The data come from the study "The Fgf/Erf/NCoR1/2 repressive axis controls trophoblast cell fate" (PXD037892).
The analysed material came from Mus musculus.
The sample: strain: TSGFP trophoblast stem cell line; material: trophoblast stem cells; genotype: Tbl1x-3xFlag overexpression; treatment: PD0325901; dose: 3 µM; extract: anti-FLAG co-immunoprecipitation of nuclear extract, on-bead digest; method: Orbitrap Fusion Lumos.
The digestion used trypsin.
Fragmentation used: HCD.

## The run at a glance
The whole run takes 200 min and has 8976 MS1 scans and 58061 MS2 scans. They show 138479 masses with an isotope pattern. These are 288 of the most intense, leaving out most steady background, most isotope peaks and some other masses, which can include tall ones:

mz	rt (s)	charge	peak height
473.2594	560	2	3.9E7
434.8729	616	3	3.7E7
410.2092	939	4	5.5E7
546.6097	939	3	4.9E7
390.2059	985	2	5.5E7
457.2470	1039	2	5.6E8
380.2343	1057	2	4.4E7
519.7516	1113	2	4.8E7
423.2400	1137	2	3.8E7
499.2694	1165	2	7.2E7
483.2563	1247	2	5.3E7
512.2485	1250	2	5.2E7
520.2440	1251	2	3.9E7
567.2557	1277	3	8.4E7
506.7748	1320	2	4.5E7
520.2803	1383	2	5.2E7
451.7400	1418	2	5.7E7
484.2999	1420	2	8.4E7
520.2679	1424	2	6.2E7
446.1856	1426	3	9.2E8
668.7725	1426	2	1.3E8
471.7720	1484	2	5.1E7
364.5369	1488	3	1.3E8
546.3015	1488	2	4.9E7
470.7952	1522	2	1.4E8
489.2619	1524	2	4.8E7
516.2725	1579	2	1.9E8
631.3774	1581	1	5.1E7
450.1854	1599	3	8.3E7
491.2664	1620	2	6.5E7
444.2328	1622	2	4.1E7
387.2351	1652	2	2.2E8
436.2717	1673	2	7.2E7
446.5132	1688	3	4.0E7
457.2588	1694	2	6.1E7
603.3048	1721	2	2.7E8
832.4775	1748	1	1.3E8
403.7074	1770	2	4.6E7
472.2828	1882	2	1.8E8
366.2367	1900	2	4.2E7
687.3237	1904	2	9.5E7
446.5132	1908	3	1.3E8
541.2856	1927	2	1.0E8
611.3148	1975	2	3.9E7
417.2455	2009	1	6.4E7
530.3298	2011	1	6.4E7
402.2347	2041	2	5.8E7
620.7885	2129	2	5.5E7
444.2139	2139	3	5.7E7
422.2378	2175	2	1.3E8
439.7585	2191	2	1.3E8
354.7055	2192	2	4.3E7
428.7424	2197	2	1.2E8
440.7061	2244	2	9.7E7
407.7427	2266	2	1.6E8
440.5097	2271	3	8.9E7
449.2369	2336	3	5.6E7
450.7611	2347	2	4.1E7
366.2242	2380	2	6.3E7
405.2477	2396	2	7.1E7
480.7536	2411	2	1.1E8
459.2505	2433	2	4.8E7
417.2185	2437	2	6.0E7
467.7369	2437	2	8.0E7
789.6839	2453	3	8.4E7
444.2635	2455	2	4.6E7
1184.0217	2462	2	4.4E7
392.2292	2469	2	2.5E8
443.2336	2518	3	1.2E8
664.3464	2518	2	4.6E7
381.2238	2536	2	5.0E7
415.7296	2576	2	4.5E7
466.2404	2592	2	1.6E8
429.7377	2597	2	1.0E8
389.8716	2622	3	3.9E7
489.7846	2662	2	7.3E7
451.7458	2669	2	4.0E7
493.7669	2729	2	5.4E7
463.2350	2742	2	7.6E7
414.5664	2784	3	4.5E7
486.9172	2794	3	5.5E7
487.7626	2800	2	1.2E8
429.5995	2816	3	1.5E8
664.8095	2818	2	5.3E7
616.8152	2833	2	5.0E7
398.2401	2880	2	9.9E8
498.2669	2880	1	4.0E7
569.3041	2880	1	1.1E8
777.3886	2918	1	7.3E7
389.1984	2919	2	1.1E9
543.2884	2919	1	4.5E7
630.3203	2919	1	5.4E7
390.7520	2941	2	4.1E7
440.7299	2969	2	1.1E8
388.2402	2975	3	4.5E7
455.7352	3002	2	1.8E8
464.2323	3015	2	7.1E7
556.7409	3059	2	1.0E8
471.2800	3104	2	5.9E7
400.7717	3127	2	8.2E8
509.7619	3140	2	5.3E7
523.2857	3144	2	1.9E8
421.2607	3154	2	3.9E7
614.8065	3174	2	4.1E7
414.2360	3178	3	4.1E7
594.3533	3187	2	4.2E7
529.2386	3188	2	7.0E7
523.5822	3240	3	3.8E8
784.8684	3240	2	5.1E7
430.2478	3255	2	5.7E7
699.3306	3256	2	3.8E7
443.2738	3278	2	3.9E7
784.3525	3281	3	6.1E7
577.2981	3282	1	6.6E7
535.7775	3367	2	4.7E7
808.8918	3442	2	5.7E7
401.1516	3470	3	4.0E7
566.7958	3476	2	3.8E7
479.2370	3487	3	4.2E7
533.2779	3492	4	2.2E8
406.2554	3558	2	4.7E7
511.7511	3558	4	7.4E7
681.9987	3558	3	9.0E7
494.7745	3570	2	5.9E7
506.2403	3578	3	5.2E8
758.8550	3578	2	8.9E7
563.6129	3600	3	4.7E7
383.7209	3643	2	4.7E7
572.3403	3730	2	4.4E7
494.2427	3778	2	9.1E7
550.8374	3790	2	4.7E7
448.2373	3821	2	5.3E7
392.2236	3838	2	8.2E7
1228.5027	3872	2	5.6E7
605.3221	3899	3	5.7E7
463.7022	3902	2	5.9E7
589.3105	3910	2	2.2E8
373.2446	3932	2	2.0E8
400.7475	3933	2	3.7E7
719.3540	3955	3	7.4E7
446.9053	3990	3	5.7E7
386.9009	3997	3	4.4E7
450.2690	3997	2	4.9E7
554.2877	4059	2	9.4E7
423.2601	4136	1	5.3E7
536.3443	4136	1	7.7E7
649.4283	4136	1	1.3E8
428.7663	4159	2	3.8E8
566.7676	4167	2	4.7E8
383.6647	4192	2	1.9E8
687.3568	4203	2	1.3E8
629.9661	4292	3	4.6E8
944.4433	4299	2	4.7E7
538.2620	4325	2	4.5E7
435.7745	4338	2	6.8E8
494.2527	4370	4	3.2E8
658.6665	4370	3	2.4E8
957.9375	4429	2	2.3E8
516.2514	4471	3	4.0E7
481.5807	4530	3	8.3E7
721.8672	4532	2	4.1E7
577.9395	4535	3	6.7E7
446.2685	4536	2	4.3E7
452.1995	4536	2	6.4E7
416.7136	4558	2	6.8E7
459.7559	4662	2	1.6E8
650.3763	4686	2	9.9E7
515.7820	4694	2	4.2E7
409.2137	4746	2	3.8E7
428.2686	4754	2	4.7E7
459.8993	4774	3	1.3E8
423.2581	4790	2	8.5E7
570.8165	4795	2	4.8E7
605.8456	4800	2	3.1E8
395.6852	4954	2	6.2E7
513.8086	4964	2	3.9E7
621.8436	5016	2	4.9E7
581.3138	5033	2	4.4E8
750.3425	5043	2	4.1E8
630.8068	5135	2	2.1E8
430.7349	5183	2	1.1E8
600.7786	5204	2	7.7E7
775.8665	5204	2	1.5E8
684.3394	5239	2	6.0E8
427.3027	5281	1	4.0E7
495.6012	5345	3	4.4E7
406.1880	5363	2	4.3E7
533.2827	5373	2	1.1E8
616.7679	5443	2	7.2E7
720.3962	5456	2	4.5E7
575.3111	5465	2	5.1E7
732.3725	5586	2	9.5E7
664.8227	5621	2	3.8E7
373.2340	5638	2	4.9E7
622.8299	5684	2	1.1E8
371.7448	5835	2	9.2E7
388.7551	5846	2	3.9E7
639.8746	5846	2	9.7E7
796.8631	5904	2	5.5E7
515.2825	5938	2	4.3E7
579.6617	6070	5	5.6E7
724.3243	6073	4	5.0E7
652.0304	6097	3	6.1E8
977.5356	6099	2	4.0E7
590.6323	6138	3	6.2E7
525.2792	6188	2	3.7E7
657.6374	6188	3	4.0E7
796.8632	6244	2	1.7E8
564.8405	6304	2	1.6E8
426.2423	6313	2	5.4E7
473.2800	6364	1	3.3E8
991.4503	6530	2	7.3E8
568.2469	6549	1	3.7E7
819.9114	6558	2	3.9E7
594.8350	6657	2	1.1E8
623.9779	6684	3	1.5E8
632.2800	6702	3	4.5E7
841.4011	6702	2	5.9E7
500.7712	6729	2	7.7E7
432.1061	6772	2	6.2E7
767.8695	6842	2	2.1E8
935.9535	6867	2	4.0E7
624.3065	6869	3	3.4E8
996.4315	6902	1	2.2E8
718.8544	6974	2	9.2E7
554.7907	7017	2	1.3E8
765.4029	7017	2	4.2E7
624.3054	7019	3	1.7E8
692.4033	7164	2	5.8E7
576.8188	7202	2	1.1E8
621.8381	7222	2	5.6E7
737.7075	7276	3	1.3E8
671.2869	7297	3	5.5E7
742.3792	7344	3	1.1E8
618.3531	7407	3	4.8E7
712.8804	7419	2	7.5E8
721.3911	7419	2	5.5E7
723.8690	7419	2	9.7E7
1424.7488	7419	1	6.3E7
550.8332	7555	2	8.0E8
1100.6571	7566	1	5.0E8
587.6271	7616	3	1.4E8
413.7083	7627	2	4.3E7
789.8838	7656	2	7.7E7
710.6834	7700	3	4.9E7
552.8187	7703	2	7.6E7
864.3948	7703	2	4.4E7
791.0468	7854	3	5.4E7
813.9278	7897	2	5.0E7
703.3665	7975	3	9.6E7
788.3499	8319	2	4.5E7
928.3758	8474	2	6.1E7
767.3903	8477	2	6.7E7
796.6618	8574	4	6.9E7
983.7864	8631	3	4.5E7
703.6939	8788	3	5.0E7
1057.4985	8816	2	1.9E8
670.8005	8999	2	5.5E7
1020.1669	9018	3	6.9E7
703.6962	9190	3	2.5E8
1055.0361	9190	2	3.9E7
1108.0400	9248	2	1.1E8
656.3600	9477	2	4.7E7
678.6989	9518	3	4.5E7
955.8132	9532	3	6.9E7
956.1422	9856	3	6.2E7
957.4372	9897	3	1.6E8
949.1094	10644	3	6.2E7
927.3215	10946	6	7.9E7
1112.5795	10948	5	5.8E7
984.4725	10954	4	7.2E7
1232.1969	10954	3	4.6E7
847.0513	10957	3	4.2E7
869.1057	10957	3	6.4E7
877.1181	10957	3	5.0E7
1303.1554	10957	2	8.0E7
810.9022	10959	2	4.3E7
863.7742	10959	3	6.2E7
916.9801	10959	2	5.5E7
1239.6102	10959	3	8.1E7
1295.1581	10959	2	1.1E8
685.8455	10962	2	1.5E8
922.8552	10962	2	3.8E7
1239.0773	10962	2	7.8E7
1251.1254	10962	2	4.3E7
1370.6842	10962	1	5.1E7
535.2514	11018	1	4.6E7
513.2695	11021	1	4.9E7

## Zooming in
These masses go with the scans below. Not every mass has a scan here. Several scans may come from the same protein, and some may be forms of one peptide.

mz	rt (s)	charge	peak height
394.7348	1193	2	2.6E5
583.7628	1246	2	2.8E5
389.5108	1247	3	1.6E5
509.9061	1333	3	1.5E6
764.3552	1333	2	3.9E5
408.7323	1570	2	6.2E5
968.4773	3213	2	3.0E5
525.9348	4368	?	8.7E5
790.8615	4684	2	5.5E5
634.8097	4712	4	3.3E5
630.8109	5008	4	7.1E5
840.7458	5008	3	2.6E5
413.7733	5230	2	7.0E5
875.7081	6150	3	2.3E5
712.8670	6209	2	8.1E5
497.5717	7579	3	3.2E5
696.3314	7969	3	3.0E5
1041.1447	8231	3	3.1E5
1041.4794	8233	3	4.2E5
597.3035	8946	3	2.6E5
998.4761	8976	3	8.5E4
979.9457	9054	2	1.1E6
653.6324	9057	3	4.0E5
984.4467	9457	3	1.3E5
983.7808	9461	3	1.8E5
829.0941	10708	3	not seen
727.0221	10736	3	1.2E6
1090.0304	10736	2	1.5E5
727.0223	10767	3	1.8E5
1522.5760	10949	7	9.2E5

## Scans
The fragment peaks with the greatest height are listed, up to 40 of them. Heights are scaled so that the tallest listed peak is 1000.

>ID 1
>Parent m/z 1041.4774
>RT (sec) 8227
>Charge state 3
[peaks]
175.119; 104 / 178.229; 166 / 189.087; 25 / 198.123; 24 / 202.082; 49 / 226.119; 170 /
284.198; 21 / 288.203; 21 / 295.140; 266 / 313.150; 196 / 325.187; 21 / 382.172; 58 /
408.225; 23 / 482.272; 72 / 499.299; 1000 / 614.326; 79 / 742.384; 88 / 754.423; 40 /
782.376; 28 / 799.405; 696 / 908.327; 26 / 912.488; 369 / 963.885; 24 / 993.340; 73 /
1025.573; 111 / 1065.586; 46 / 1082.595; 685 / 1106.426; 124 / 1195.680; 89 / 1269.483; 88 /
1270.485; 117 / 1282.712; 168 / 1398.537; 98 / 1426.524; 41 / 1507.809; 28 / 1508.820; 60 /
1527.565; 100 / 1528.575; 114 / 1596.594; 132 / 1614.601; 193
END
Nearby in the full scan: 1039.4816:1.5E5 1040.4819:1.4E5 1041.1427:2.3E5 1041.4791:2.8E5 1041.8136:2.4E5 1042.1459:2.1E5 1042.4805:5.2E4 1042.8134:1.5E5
Interpretation: TSNSTESC[Methylthio]HLYEESPQSIGLLGQDPNLR via the M+1 peak (0.99)
Protein: Protein TASOR (Tasor, Q69ZR9)
What each peak is: 175.119 is y1 | 288.203 is y2 | 499.299 is y4 | 614.326 is y5 | 742.384 is y6 | 799.405 is y7 | 912.488 is y8 | 1025.573 is y9 | 1082.595 is y10 | 1195.680 is y11 | 1282.712 is y12 | 189.087 is b2 | 993.340 is b9 | 1106.426 is b10 | 1269.483 is b11 | 1398.537 is b12 | 1527.565 is b13 | 1614.601 is b14 | 963.885 is b17^2+ | 482.272 is y4-NH3 | 782.376 is y7-NH3 | 1596.594 is b14-H2O | 198.123 is internal-PQ-CO | 202.082 is internal-SN | 226.119 is internal-PQ | 284.198 is internal-IGL | 295.140 is internal-SPQ-H2O | 313.150 is internal-SPQ | 325.187 is internal-PNL | 1270.485 is b11 13C | 1528.575 is b13 13C

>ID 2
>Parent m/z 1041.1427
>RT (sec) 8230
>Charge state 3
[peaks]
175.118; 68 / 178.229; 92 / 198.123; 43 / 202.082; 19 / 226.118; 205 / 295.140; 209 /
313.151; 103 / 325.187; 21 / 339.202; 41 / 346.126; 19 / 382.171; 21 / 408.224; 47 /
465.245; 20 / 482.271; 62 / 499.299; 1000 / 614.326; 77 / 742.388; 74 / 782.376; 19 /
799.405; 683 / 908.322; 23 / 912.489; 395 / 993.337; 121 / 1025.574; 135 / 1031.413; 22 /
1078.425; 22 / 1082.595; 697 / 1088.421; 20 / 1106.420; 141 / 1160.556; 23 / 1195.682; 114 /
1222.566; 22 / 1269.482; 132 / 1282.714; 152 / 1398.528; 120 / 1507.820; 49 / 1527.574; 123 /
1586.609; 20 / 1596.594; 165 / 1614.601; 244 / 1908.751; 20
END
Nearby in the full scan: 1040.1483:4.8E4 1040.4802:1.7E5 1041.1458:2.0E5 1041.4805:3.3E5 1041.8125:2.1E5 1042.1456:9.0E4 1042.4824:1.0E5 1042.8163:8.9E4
Interpretation: TSNSTESC[Methylthio]HLYEESPQSIGLLGQDPNLR (0.99)
Protein: Protein TASOR (Tasor, Q69ZR9)
What each peak is: 175.118 is y1 | 499.299 is y4 | 614.326 is y5 | 742.388 is y6 | 799.405 is y7 | 912.489 is y8 | 1025.574 is y9 | 1082.595 is y10 | 1195.682 is y11 | 1282.714 is y12 | 1507.820 is y14 | 993.337 is b9 | 1106.420 is b10 | 1269.482 is b11 | 1398.528 is b12 | 1527.574 is b13 | 1614.601 is b14 | 482.271 is y4-NH3 | 782.376 is y7-NH3 | 1088.421 is b10-H2O | 1596.594 is b14-H2O | 1908.751 is b17-H2O | 1078.425 is a10 | 1586.609 is a14 | 198.123 is internal-PQ-CO | 202.082 is internal-SN | 226.118 is internal-PQ | 295.140 is internal-SPQ-H2O | 313.151 is internal-SPQ | 325.187 is internal-PNL | 346.126 is internal-EES

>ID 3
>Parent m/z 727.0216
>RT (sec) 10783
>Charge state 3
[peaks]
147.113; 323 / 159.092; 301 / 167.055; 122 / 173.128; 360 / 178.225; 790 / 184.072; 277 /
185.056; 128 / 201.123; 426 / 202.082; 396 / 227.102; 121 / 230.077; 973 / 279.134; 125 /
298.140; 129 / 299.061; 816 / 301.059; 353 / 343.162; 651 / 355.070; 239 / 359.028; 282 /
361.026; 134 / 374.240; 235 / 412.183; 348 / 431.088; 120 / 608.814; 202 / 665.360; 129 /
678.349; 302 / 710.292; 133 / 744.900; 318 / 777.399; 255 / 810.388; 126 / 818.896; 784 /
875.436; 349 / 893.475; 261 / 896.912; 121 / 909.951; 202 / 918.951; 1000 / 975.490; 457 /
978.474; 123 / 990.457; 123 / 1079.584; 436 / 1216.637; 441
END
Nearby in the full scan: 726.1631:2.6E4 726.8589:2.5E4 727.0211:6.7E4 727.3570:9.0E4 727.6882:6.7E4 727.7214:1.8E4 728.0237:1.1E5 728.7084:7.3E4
Interpretation: NDLSIC[Methylthio]GTLHSVDQYLNIK (0.99)
Protein: U6 snRNA-associated Sm-like protein LSm2 (Lsm2, O35900)
What each peak is: 147.113 is y1 | 374.240 is y3 | 893.475 is y7 | 1079.584 is y9 | 1216.637 is y10 | 608.814 is y10^2+ | 665.360 is y11^2+ | 818.896 is y14^2+ | 875.436 is y15^2+ | 918.951 is y16^2+ | 975.490 is y17^2+ | 230.077 is b2 | 343.162 is b3 | 810.388 is y14-NH3^2+ | 909.951 is y16-H2O^2+ | 412.183 is b4-H2O | 202.082 is a2 | 173.128 is internal-LS-CO | 201.123 is internal-LS

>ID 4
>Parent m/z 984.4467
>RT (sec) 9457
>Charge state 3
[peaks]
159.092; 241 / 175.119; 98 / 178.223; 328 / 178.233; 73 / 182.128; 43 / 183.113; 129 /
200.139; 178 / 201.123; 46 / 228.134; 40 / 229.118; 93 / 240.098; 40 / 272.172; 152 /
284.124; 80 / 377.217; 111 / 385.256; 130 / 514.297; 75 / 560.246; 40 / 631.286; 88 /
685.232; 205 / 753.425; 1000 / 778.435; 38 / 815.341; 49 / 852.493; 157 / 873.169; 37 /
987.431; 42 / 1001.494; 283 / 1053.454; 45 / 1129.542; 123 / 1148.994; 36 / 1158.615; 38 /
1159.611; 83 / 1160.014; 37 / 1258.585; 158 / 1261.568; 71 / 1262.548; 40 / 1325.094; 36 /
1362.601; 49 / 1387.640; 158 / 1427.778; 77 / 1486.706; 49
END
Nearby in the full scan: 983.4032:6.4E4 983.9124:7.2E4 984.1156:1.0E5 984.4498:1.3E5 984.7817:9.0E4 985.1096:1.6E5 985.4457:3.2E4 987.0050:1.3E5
Interpretation: GTTEEDTVTAGQAMAVEEQC[Methylthio]VPAAELPR via the M+2 peak (0.90)
Protein: Protein TASOR (Tasor, Q69ZR9)
What each peak is: 175.119 is y1 | 272.172 is y2 | 385.256 is y3 | 514.297 is y4 | 753.425 is y7 | 377.217 is y7^2+ | 852.493 is y8 | 1001.494 is y9 | 1129.542 is y10 | 1258.585 is y11 | 1387.640 is y12 | 1486.706 is y13 | 1261.568 is b13 | 815.341 is b8-H2O | 987.431 is b10-H2O | 183.113 is internal-TV-H2O | 201.123 is internal-TV | 229.118 is internal-VE

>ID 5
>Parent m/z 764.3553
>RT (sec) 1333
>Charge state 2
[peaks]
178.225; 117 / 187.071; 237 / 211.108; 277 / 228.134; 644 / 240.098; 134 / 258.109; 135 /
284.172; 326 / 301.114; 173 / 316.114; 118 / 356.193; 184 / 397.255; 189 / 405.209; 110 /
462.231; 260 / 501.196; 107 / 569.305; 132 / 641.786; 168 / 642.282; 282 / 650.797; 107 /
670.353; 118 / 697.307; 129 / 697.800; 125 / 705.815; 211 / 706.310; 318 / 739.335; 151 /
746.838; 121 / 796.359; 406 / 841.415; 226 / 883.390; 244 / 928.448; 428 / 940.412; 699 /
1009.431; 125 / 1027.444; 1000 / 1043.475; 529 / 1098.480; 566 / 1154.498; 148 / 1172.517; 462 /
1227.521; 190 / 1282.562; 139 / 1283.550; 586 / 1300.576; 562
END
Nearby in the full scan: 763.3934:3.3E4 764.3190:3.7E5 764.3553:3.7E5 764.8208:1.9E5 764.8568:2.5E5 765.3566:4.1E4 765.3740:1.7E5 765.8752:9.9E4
Interpretation: VQQEDSGNTGDIHK (0.99)
Protein: Protein TASOR (Tasor, Q69ZR9)
What each peak is: 284.172 is y2 | 397.255 is y3 | 569.305 is y5 | 670.353 is y6 | 841.415 is y8 | 928.448 is y9 | 1043.475 is y10 | 1172.517 is y11 | 1300.576 is y12 | 650.797 is y12^2+ | 228.134 is b2 | 356.193 is b3 | 1154.498 is y11-H2O | 1282.562 is y12-H2O | 1283.550 is y12-NH3 | 641.786 is y12-H2O^2+ | 642.282 is y12-NH3^2+ | 705.815 is y13-H2O^2+ | 706.310 is y13-NH3^2+ | 211.108 is b2-NH3 | 1227.521 is b12-NH3 | 240.098 is internal-QE-H2O | 258.109 is internal-QE | 501.196 is internal-QQED

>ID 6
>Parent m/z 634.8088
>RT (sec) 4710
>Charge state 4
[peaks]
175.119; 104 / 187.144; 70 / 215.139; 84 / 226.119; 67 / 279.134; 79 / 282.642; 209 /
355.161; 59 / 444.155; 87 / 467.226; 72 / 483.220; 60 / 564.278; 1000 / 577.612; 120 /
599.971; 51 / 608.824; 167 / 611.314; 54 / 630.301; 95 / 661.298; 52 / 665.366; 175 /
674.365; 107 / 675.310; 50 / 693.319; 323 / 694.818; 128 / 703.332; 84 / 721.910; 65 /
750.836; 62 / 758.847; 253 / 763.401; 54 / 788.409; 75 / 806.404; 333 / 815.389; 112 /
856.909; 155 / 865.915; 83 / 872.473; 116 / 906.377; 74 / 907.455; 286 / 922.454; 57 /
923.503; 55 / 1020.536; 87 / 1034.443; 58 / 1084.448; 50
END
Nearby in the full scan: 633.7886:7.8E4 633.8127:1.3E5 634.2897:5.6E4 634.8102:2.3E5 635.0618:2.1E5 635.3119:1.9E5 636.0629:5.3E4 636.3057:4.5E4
Interpretation: KM[Oxidation]QQENMKPQEQLTLEPYER (0.90); alternatively KMQQENM[Oxidation]KPQEQLTLEPYER (0.10)
These differ only in where the modification sits.
Protein: rRNA 2'-O-methyltransferase fibrillarin (Fbl, P35550)
What each peak is, assuming the first: 175.119 is y1 | 467.226 is y3 | 564.278 is y4 | 282.642 is y4^2+ | 693.319 is y5 | 806.404 is y6 | 907.455 is y7 | 1020.536 is y8 | 661.298 is b5 | 906.377 is b7 | 630.301 is b10^2+ | 694.818 is b11^2+ | 758.847 is b12^2+ | 815.389 is b13^2+ | 865.915 is b14^2+ | 577.612 is b14^3+ | 922.454 is b15^2+ | 675.310 is y5-H2O | 856.909 is b14-H2O^2+ | 187.144 is internal-LT-CO | 215.139 is internal-LT | 226.119 is internal-PQ | 355.161 is internal-PQE | 483.220 is internal-PQEQ

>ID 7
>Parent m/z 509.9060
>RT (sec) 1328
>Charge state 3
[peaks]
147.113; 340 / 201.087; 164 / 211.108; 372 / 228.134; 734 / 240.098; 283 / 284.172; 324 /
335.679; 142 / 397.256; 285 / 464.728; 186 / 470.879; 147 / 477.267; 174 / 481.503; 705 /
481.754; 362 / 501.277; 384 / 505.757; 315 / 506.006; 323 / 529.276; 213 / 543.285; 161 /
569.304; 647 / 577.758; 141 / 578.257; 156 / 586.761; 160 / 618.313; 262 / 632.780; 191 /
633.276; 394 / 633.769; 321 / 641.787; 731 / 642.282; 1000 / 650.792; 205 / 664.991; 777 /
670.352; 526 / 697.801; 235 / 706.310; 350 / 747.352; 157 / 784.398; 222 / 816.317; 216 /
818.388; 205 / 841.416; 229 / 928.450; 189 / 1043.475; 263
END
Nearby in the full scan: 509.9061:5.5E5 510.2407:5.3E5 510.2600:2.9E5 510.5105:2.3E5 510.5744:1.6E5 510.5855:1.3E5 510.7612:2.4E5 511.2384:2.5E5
The same neutral mass as scan 5, at another charge and at about the same time. The peaks in common include that scan's y2, y3, y5, y6, y8, y9, y10 and y12^2+.
Interpretation: VQQEDSGNTGDIHK (0.99)
Protein: Protein TASOR (Tasor, Q69ZR9)
What each peak is: 147.113 is y1 | 284.172 is y2 | 397.256 is y3 | 569.304 is y5 | 670.352 is y6 | 335.679 is y6^2+ | 784.398 is y7 | 841.416 is y8 | 928.450 is y9 | 464.728 is y9^2+ | 1043.475 is y10 | 586.761 is y11^2+ | 650.792 is y12^2+ | 228.134 is b2 | 577.758 is y11-H2O^2+ | 641.787 is y12-H2O^2+ | 642.282 is y12-NH3^2+ | 706.310 is y13-NH3^2+ | 211.108 is b2-NH3 | 578.257 is y11-H2O^2+ 13C

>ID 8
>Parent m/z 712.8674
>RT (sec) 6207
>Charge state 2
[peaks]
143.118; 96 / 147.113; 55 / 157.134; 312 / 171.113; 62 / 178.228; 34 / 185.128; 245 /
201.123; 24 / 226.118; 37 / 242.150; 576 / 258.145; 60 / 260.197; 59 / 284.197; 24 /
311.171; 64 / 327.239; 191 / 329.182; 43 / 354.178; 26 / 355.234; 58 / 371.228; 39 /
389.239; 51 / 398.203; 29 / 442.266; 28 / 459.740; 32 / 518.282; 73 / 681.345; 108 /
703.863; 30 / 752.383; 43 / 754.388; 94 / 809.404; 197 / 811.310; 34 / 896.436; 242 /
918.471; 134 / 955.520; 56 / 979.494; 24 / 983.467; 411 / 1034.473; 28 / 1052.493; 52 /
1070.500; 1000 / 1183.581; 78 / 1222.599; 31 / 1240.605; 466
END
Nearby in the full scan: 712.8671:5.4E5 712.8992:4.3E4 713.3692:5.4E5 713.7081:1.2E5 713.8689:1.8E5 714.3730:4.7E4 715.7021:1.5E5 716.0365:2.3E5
Interpretation: ALGLSSSGAYEELK (0.99)
Protein: Protein TASOR (Tasor, Q69ZR9)
What each peak is: 147.113 is y1 | 260.197 is y2 | 389.239 is y3 | 518.282 is y4 | 681.345 is y5 | 752.383 is y6 | 809.404 is y7 | 896.436 is y8 | 983.467 is y9 | 1070.500 is y10 | 1183.581 is y11 | 1240.605 is y12 | 185.128 is b2 | 242.150 is b3 | 355.234 is b4 | 442.266 is b5 | 371.228 is y3-H2O | 1052.493 is y10-H2O | 1222.599 is y12-H2O | 157.134 is a2 | 327.239 is a4 | 703.863 is prec-H2O^2+ | 143.118 is internal-LG-CO | 171.113 is internal-LG | 201.123 is internal-LS | 258.145 is internal-GLS | 284.197 is internal-LGL

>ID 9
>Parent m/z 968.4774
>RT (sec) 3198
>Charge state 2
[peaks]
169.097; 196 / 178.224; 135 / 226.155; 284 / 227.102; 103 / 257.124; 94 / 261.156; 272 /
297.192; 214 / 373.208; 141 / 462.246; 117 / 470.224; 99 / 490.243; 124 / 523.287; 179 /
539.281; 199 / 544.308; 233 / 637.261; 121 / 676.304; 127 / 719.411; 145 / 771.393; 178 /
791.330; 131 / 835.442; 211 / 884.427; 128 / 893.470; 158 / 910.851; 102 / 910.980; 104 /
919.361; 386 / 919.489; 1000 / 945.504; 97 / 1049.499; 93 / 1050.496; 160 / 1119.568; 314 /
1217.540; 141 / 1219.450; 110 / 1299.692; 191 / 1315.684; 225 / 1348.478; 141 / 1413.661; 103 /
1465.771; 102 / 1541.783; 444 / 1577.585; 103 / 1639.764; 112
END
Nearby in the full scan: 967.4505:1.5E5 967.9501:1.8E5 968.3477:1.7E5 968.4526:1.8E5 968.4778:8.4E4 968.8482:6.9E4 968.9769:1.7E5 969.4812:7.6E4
Interpretation: none found

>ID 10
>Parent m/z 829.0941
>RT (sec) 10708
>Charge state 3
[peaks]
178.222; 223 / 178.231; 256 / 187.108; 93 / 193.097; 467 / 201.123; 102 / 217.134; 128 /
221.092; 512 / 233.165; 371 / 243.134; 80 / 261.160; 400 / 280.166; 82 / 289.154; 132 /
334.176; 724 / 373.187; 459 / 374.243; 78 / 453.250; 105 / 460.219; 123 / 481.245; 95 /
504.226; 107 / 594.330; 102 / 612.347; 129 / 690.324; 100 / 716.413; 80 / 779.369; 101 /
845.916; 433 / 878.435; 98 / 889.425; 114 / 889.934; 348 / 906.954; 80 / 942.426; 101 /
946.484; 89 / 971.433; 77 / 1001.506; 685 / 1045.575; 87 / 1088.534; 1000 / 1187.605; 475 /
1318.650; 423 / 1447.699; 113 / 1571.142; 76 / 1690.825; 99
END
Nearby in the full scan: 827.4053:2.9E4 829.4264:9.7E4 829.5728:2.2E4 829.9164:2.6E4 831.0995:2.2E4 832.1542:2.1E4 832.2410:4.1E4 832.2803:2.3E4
Interpretation: GYLFLLSPFQMVSPYEHQTVK via the M+1 peak (0.99)
Protein: Protein TASOR (Tasor, Q69ZR9)
What each peak is: 612.347 is y5 | 1001.506 is y8 | 1088.534 is y9 | 1187.605 is y10 | 1318.650 is y11 | 1690.825 is y14 | 845.916 is y14^2+ | 889.425 is y15^2+ | 221.092 is b2 | 334.176 is b3 | 481.245 is b4 | 594.330 is b5 | 193.097 is a2 | 453.250 is a4 | 187.108 is internal-VS | 201.123 is internal-LS | 233.165 is internal-LF-CO | 261.160 is internal-LF | 373.187 is internal-PFQ | 374.243 is internal-LFL | 460.219 is internal-SPFQ | 504.226 is internal-PFQM | 690.324 is internal-PFQMVS | 889.934 is y15^2+ 13C

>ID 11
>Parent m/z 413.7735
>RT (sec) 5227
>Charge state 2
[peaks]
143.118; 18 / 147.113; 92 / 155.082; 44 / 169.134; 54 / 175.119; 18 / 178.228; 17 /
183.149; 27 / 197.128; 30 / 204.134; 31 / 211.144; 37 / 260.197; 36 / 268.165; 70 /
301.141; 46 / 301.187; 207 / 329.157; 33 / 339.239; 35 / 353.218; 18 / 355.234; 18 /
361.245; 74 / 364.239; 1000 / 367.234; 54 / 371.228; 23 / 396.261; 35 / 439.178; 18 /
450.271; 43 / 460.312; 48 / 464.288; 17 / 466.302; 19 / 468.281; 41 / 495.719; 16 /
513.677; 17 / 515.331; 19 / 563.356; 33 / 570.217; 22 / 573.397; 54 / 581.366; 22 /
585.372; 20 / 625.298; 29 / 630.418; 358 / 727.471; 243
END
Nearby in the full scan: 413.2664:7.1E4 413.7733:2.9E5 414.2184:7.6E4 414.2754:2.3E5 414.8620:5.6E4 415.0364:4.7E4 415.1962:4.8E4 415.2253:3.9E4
Interpretation: VPGLVTLK (0.99)
Protein: Protein TASOR (Tasor, Q69ZR9)
What each peak is: 147.113 is y1 | 260.197 is y2 | 361.245 is y3 | 460.312 is y4 | 573.397 is y5 | 630.418 is y6 | 727.471 is y7 | 364.239 is y7^2+ | 197.128 is b2 | 367.234 is b4 | 466.302 is b5 | 355.234 is y7-H2O^2+ | 169.134 is a2 | 339.239 is a4 | 155.082 is internal-PG | 268.165 is internal-PGL | 371.228 is internal-GLVT | 468.281 is internal-PGLVT | 581.366 is internal-PGLVTL

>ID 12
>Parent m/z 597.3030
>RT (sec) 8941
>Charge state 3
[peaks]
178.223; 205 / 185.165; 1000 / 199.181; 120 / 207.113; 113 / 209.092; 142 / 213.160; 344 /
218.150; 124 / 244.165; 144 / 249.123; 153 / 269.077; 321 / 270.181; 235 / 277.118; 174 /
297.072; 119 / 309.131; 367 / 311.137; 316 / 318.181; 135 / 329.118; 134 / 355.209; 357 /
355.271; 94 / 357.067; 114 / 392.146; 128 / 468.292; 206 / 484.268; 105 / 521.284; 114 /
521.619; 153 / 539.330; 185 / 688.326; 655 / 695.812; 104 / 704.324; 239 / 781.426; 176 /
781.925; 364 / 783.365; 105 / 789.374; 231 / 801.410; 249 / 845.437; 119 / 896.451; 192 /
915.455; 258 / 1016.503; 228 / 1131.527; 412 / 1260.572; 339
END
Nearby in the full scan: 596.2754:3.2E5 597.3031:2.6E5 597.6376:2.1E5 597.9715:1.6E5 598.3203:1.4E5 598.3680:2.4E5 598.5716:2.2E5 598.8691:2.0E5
Interpretation: LVGLFEDTNLC[Methylthio]AIHAK (0.99)
Protein: Histone H3.3 (H3-3a, P84244) (or a close relative)
What each peak is: 218.150 is y2 | 355.209 is y3 | 468.292 is y4 | 539.330 is y5 | 688.326 is y6 | 801.410 is y7 | 915.455 is y8 | 1016.503 is y9 | 1131.527 is y10 | 1260.572 is y11 | 704.324 is y12^2+ | 789.374 is y14^2+ | 213.160 is b2 | 270.181 is b3 | 695.812 is y12-NH3^2+ | 185.165 is a2 | 249.123 is internal-FE-CO | 277.118 is internal-FE | 318.181 is internal-GLF | 392.146 is internal-FED

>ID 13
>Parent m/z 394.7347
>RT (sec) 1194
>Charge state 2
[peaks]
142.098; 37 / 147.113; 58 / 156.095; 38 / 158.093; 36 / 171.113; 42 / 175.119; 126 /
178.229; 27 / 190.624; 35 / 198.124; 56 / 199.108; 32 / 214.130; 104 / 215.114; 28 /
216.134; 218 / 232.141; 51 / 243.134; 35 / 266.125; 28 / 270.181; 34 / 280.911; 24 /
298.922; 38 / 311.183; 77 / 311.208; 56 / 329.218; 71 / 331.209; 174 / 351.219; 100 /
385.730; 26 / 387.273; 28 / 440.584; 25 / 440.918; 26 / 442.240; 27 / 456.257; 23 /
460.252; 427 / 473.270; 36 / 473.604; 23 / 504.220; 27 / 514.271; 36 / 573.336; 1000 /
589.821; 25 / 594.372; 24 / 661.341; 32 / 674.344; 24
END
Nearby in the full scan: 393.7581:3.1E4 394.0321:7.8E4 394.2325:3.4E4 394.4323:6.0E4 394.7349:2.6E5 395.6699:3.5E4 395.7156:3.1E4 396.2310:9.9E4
Interpretation: SKLEVGR (0.99)
Protein: Protein BUD31 homolog (Bud31, Q6PGH1)
What each peak is: 175.119 is y1 | 232.141 is y2 | 331.209 is y3 | 460.252 is y4 | 573.336 is y5 | 351.219 is y6^2+ | 216.134 is b2 | 329.218 is b3 | 158.093 is y1-NH3 | 214.130 is y2-H2O | 215.114 is y2-NH3 | 442.240 is y4-H2O | 198.124 is b2-H2O | 199.108 is b2-NH3 | 311.208 is b3-H2O | 385.730 is prec-H2O^2+ | 243.134 is internal-LE

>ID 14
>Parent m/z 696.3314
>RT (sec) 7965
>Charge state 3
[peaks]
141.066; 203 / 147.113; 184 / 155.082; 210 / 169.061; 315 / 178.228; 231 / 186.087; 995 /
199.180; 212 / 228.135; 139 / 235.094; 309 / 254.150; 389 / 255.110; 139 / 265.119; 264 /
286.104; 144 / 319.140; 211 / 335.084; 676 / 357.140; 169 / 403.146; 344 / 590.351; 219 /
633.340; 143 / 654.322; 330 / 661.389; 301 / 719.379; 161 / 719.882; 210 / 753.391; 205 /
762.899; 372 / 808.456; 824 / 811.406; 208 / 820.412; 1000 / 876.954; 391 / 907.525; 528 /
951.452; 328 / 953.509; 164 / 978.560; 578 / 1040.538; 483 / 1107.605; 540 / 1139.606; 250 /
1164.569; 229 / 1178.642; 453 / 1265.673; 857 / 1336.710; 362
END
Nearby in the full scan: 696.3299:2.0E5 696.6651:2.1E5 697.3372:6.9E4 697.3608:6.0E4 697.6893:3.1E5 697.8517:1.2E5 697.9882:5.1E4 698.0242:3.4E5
Interpretation: ANC[Methylthio]IDSTASAEAVFASEVKK (0.99)
Protein: rRNA 2'-O-methyltransferase fibrillarin (Fbl, P35550)
What each peak is: 147.113 is y1 | 590.351 is y5 | 661.389 is y6 | 808.456 is y7 | 907.525 is y8 | 978.560 is y9 | 1107.605 is y10 | 1178.642 is y11 | 1265.673 is y12 | 633.340 is y12^2+ | 1336.710 is y13 | 719.379 is y14^2+ | 762.899 is y15^2+ | 820.412 is y16^2+ | 876.954 is y17^2+ | 951.452 is y18^2+ | 186.087 is b2 | 335.084 is b3 | 811.406 is y16-H2O^2+ | 169.061 is b2-NH3 | 719.882 is y14^2+ 13C

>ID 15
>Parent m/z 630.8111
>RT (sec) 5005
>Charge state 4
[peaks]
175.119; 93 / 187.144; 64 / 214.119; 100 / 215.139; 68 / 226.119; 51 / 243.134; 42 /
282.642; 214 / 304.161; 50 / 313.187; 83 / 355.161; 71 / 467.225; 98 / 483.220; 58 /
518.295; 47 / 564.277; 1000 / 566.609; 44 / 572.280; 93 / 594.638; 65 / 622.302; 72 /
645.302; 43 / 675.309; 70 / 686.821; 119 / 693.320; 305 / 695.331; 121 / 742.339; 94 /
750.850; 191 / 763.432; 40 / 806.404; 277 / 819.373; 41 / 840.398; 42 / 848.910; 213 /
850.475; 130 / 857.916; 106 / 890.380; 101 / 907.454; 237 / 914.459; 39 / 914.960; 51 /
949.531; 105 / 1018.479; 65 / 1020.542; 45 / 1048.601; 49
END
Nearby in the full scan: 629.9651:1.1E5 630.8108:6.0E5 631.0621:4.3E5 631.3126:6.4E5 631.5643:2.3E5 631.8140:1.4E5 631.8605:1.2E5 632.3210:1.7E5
Against scan 6, this peptide measures about 15.99 Da lighter. Shared peaks include scan 6's y1, y3, y4, y4^2+, y5, y6, y7 and y8. Shifted by that mass, divided by the ion's charge: that scan's b5 to 645.302, b7 to 890.380, b10^2+ to 622.302, b11^2+ to 686.821, b12^2+ to 750.850.
Interpretation: KMQQENMKPQEQLTLEPYER (0.99)
Protein: rRNA 2'-O-methyltransferase fibrillarin (Fbl, P35550)
What each peak is: 175.119 is y1 | 304.161 is y2 | 467.225 is y3 | 564.277 is y4 | 282.642 is y4^2+ | 693.320 is y5 | 806.404 is y6 | 907.454 is y7 | 1020.542 is y8 | 645.302 is b5 | 890.380 is b7 | 1018.479 is b8 | 622.302 is b10^2+ | 686.821 is b11^2+ | 750.850 is b12^2+ | 857.916 is b14^2+ | 572.280 is b14^3+ | 914.459 is b15^2+ | 675.309 is y5-H2O | 742.339 is b12-NH3^2+ | 848.910 is b14-H2O^2+ | 187.144 is internal-LT-CO | 215.139 is internal-LT | 226.119 is internal-PQ | 243.134 is internal-LE | 355.161 is internal-PQE | 483.220 is internal-PQEQ | 914.960 is b15^2+ 13C

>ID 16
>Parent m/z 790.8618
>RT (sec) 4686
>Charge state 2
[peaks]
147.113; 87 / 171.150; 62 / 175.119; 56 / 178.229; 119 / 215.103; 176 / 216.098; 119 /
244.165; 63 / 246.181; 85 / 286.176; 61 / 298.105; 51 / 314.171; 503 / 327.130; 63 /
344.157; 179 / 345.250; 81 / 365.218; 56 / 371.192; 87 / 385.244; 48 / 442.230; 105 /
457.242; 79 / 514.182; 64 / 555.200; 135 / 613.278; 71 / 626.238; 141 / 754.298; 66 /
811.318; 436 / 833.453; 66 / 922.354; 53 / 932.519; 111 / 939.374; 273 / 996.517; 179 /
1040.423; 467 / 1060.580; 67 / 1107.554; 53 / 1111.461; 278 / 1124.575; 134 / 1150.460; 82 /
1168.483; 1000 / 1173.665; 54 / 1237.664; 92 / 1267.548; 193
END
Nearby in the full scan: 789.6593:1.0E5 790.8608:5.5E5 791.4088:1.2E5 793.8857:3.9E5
Interpretation: VDVVGATQGQAGSC[Methylthio]SR (0.99)
Protein: Eukaryotic translation initiation factor 4B (Eif4b, Q8BGD9)
What each peak is: 175.119 is y1 | 555.200 is y5 | 626.238 is y6 | 754.298 is y7 | 811.318 is y8 | 939.374 is y9 | 1040.423 is y10 | 1111.461 is y11 | 1168.483 is y12 | 1267.548 is y13 | 215.103 is b2 | 314.171 is b3 | 922.354 is y9-NH3 | 286.176 is a3 | 371.192 is internal-DVVG
Further peaks fit a co-eluting peptide: TNQLQYM[Oxidation]QNVVVK (2+, m/z 790.91): 147.113 is y1 | 216.098 is b2 | 246.181 is y2 | 344.157 is b3 | 345.250 is y3 | 457.242 is b4 | 833.453 is y7 | 996.517 is y8 | 1124.575 is y9 | 1237.664 is y10

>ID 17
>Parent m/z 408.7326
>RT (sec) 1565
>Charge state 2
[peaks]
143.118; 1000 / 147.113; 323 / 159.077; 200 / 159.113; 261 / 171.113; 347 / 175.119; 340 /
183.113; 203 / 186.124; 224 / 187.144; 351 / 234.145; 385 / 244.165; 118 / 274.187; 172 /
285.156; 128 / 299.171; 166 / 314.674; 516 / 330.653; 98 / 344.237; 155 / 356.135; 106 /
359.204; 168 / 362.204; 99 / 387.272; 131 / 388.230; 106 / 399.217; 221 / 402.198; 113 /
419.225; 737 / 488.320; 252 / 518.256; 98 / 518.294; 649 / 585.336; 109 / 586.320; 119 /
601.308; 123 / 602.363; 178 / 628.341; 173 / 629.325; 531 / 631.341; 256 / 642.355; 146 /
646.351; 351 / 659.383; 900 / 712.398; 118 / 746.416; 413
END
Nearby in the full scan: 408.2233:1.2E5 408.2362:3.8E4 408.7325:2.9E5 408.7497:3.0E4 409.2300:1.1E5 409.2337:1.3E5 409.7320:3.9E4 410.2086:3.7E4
Interpretation: GLQVGQSK (0.99)
Protein: Protein TASOR (Tasor, Q69ZR9)
What each peak is: 147.113 is y1 | 234.145 is y2 | 362.204 is y3 | 419.225 is y4 | 518.294 is y5 | 646.351 is y6 | 171.113 is b2 | 299.171 is b3 | 402.198 is y4-NH3 | 628.341 is y6-H2O | 629.325 is y6-NH3 | 314.674 is y6-H2O^2+ | 143.118 is a2 | 285.156 is internal-QVG

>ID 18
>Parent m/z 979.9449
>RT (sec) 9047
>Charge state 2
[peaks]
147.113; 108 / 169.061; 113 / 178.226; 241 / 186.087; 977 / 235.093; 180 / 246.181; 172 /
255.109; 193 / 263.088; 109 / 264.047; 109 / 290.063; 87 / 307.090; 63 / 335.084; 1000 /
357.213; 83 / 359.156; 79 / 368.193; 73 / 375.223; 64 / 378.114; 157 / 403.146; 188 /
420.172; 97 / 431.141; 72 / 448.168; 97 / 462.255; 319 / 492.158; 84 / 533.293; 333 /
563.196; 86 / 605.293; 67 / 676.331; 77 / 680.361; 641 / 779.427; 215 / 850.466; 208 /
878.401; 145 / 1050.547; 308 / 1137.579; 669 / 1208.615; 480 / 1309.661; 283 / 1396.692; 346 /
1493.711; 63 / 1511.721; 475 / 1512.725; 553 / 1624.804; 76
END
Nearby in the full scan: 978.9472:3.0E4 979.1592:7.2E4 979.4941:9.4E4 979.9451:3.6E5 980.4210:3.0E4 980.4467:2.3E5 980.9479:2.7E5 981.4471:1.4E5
Against scan 14, the neutral mass is about 128.10 Da lighter. Shared peaks include that scan's b2, b3 and y1. Moved by the same mass: scan 14's y5 to 462.255 (y4 here), y6 to 533.293 (y5 here), y7 to 680.361 (y6 here), y8 to 779.427 (y7 here), y9 to 850.466 (y8 here).
Interpretation: ANC[Methylthio]IDSTASAEAVFASEVK (0.99)
Protein: rRNA 2'-O-methyltransferase fibrillarin (Fbl, P35550)
What each peak is: 147.113 is y1 | 246.181 is y2 | 375.223 is y3 | 462.255 is y4 | 533.293 is y5 | 680.361 is y6 | 779.427 is y7 | 850.466 is y8 | 1050.547 is y10 | 1137.579 is y11 | 1208.615 is y12 | 1309.661 is y13 | 1396.692 is y14 | 1511.721 is y15 | 1624.804 is y16 | 186.087 is b2 | 335.084 is b3 | 448.168 is b4 | 563.196 is b5 | 357.213 is y3-H2O | 1493.711 is y15-H2O | 878.401 is y17-H2O^2+ | 169.061 is b2-NH3 | 431.141 is b4-NH3 | 307.090 is a3 | 420.172 is a4 | 235.093 is internal-C[Methylthio]I-CO | 263.088 is internal-C[Methylthio]I | 264.047 is internal-NC[Methylthio] | 359.156 is internal-ASAE | 378.114 is internal-C[Methylthio]ID | 492.158 is internal-NC[Methylthio]ID | 1512.725 is y15 13C

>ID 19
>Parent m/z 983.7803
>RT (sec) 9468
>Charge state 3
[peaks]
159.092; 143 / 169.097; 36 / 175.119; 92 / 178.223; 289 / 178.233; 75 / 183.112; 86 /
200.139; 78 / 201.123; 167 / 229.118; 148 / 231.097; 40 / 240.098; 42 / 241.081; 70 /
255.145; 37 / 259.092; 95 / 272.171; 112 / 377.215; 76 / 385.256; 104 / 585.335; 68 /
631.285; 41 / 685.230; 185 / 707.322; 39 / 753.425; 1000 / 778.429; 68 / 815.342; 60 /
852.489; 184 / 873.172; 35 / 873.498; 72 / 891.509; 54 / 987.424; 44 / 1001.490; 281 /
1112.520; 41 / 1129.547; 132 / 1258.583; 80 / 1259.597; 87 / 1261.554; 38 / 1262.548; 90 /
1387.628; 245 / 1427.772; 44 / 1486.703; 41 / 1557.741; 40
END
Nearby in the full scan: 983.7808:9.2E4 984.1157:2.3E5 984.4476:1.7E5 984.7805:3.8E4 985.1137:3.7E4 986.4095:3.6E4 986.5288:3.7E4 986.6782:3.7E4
Interpretation: GTTEEDTVTAGQAMAVEEQC[Methylthio]VPAAELPR (0.90)
Protein: Protein TASOR (Tasor, Q69ZR9)
What each peak is: 175.119 is y1 | 272.171 is y2 | 385.256 is y3 | 585.335 is y5 | 753.425 is y7 | 377.215 is y7^2+ | 852.489 is y8 | 1001.490 is y9 | 1129.547 is y10 | 1258.583 is y11 | 1387.628 is y12 | 1486.703 is y13 | 1557.741 is y14 | 1261.554 is b13 | 255.145 is y2-NH3 | 1112.520 is y10-NH3 | 815.342 is b8-H2O | 987.424 is b10-H2O | 169.097 is internal-PA | 183.112 is internal-TV-H2O | 201.123 is internal-TV | 229.118 is internal-VE | 231.097 is internal-TE | 241.081 is internal-EE-H2O | 259.092 is internal-EE | 1259.597 is y11 13C

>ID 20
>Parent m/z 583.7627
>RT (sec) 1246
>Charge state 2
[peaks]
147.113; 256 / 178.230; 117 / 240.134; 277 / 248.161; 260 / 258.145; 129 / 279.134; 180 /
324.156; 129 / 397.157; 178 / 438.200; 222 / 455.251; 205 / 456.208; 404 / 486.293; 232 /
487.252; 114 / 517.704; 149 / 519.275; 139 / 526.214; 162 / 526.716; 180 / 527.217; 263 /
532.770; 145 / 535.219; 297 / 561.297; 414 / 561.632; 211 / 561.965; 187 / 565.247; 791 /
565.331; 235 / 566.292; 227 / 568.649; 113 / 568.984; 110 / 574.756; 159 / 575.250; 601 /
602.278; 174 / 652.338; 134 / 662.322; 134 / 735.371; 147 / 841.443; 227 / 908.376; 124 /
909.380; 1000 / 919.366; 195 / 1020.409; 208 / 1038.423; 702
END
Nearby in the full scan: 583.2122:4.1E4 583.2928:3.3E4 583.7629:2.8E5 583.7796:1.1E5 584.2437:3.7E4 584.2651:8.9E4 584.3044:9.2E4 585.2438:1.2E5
Interpretation: KESEQPAC[Methylthio]TK (0.99)
Protein: Protein TASOR (Tasor, Q69ZR9)
What each peak is: 147.113 is y1 | 248.161 is y2 | 397.157 is y3 | 565.247 is y5 | 909.380 is y8 | 1038.423 is y9 | 258.145 is b2 | 602.278 is b5 | 919.366 is b8 | 1020.409 is b9 | 240.134 is b2-H2O | 456.208 is b4-H2O | 574.756 is prec-H2O^2+ | 575.250 is prec-NH3^2+

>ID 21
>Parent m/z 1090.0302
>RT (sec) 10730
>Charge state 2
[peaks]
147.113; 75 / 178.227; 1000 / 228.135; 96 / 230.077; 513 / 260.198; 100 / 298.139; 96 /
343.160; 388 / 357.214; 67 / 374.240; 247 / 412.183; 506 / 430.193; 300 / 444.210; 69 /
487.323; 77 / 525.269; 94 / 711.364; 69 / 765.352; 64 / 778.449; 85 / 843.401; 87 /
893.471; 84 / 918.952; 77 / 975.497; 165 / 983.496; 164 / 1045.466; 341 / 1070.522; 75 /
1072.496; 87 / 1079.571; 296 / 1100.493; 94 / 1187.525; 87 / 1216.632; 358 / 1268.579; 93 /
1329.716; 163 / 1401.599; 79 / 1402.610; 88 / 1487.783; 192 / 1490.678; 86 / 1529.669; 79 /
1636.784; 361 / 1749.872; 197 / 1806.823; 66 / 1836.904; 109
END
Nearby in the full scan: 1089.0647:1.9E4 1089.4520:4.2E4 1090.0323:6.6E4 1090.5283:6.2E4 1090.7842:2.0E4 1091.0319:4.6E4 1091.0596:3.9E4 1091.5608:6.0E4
Same neutral mass as scan 3, in a different charge state. Recurring here: that scan's b3, y1, y3, y7, y9, y10, y16^2+ and y17^2+.
Interpretation: NDLSIC[Methylthio]GTLHSVDQYLNIK (0.99)
Protein: U6 snRNA-associated Sm-like protein LSm2 (Lsm2, O35900)
What each peak is: 147.113 is y1 | 260.198 is y2 | 374.240 is y3 | 487.323 is y4 | 778.449 is y6 | 893.471 is y7 | 1079.571 is y9 | 1216.632 is y10 | 1329.716 is y11 | 1487.783 is y13 | 1636.784 is y14 | 1749.872 is y15 | 1836.904 is y16 | 918.952 is y16^2+ | 975.497 is y17^2+ | 230.077 is b2 | 343.160 is b3 | 430.193 is b4 | 1100.493 is b10 | 1187.525 is b11 | 1401.599 is b13 | 1529.669 is b14 | 357.214 is y3-NH3 | 412.183 is b4-H2O | 525.269 is b5-H2O | 1268.579 is b12-H2O | 1072.496 is a10 | 228.135 is internal-LN | 1402.610 is b13 13C

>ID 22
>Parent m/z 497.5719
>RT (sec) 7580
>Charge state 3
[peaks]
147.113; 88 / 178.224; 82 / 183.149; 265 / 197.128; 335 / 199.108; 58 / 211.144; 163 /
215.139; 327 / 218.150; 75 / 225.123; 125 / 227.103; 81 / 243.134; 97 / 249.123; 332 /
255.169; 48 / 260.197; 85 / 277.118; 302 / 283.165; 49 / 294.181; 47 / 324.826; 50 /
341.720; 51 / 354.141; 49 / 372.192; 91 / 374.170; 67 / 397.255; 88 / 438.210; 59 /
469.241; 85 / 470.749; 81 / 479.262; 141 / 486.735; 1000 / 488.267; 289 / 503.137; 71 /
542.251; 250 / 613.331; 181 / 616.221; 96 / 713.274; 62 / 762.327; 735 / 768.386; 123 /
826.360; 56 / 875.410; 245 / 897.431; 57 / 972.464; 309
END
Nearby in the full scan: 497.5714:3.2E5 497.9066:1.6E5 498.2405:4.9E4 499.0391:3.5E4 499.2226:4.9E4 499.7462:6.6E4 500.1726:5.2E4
Interpretation: ELFEPLC[Methylthio]SEHLK (0.99)
Protein: Protein TASOR (Tasor, Q69ZR9)
What each peak is: 147.113 is y1 | 260.197 is y2 | 397.255 is y3 | 613.331 is y5 | 762.327 is y6 | 875.410 is y7 | 438.210 is y7^2+ | 972.464 is y8 | 486.735 is y8^2+ | 243.134 is b2 | 542.251 is y9-H2O^2+ | 225.123 is b2-H2O | 372.192 is b3-H2O | 215.139 is a2 | 183.149 is internal-PL-CO | 199.108 is internal-EP-CO | 211.144 is internal-PL | 227.103 is internal-EP | 249.123 is internal-FE-CO | 277.118 is internal-FE | 354.141 is internal-SEH | 374.170 is internal-FEP | 503.137 is internal-C[Methylthio]SEH | 713.274 is internal-PLC[Methylthio]SEH

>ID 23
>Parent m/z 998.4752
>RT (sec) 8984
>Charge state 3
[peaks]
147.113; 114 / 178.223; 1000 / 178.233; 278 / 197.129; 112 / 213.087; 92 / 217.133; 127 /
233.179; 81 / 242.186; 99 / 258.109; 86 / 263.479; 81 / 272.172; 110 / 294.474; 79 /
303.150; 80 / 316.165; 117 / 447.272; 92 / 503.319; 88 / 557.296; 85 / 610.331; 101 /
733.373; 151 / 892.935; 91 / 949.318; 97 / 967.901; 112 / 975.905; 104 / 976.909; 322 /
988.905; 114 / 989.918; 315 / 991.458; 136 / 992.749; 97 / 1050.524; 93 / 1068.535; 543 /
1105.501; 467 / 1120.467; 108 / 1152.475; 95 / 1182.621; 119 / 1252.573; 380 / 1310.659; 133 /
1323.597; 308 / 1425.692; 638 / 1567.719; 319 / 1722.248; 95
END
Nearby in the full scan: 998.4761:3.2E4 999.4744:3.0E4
Interpretation: VPLHYLDTELEDPFAFNEEDDDLKK via the M+1 peak (0.99)
Protein: INO80 complex subunit D (Ino80d, Q66JY2)
What each peak is: 147.113 is y1 | 503.319 is y4 | 733.373 is y6 | 991.458 is y8 | 1105.501 is y9 | 1252.573 is y10 | 1323.597 is y11 | 1567.719 is y13 | 197.129 is b2 | 447.272 is b4 | 610.331 is b5 | 1068.535 is b9 | 1310.659 is b11 | 1425.692 is b12 | 1050.524 is b9-H2O | 213.087 is internal-DP | 242.186 is internal-LK | 316.165 is internal-PFA

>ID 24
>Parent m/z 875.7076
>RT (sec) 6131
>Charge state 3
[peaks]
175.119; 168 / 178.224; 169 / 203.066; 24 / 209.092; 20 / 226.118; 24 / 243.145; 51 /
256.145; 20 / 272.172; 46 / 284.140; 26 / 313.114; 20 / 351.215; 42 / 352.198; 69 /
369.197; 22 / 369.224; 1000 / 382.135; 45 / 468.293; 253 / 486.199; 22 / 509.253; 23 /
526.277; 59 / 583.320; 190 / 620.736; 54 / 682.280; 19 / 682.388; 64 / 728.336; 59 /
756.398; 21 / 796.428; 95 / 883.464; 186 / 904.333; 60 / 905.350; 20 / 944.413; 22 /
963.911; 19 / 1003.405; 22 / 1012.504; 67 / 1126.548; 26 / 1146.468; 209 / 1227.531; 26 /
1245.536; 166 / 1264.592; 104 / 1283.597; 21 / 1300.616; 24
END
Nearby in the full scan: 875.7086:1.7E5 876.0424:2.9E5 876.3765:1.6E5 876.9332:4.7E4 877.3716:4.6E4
Interpretation: no confident match

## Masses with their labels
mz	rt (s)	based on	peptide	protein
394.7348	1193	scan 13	SKLEVGR	Bud31
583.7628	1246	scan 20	KESEQPAC[Methylthio]TK	Tasor
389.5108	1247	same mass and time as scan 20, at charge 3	KESEQPAC[Methylthio]TK	Tasor
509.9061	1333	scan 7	VQQEDSGNTGDIHK	Tasor
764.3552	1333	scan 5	VQQEDSGNTGDIHK	Tasor
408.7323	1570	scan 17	GLQVGQSK	Tasor
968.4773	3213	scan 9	unknown	-
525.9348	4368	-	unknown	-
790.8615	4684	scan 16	VDVVGATQGQAGSC[Methylthio]SR	Eif4b
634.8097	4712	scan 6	KM[Oxidation]QQENMKPQEQLTLEPYER (site uncertain)	Fbl
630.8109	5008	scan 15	KMQQENMKPQEQLTLEPYER	Fbl
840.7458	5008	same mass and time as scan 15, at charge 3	KMQQENMKPQEQLTLEPYER	Fbl
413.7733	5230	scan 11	VPGLVTLK	Tasor
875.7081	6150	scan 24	unknown	-
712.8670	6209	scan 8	ALGLSSSGAYEELK	Tasor
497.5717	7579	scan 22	ELFEPLC[Methylthio]SEHLK	Tasor
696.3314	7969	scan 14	ANC[Methylthio]IDSTASAEAVFASEVKK	Fbl
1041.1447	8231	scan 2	TSNSTESC[Methylthio]HLYEESPQSIGLLGQDPNLR	Tasor
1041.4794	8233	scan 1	TSNSTESC[Methylthio]HLYEESPQSIGLLGQDPNLR via the M+1 peak	Tasor
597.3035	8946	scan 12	LVGLFEDTNLC[Methylthio]AIHAK	H3-3a (or a close relative)
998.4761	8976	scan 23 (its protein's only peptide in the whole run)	VPLHYLDTELEDPFAFNEEDDDLKK via the M+1 peak	Ino80d (rests on one peptide)
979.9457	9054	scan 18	ANC[Methylthio]IDSTASAEAVFASEVK	Fbl
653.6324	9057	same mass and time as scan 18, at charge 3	ANC[Methylthio]IDSTASAEAVFASEVK	Fbl
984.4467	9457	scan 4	GTTEEDTVTAGQAMAVEEQC[Methylthio]VPAAELPR via the M+2 peak	Tasor
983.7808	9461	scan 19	GTTEEDTVTAGQAMAVEEQC[Methylthio]VPAAELPR	Tasor
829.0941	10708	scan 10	GYLFLLSPFQMVSPYEHQTVK via the M+1 peak	Tasor
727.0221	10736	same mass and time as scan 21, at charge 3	NDLSIC[Methylthio]GTLHSVDQYLNIK	Lsm2
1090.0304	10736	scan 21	NDLSIC[Methylthio]GTLHSVDQYLNIK	Lsm2
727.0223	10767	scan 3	NDLSIC[Methylthio]GTLHSVDQYLNIK	Lsm2
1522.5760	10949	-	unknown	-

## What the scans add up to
- Scans 1, 2, 4, 5, 7, 8, 10, 11, 17, 19, 20 and 22: 9 peptides of Protein TASOR (Tasor, Q69ZR9). These scans cover residues 193-200, 461-481, 722-763, 789-802, 816-825, 940-967, 1088-1099 and 1246-1253 of its 1610 residues.
- Scans 6, 14, 15 and 18: 3 peptides of rRNA 2'-O-methyltransferase fibrillarin (Fbl, P35550). These scans cover residues 272-310 of its 327 residues.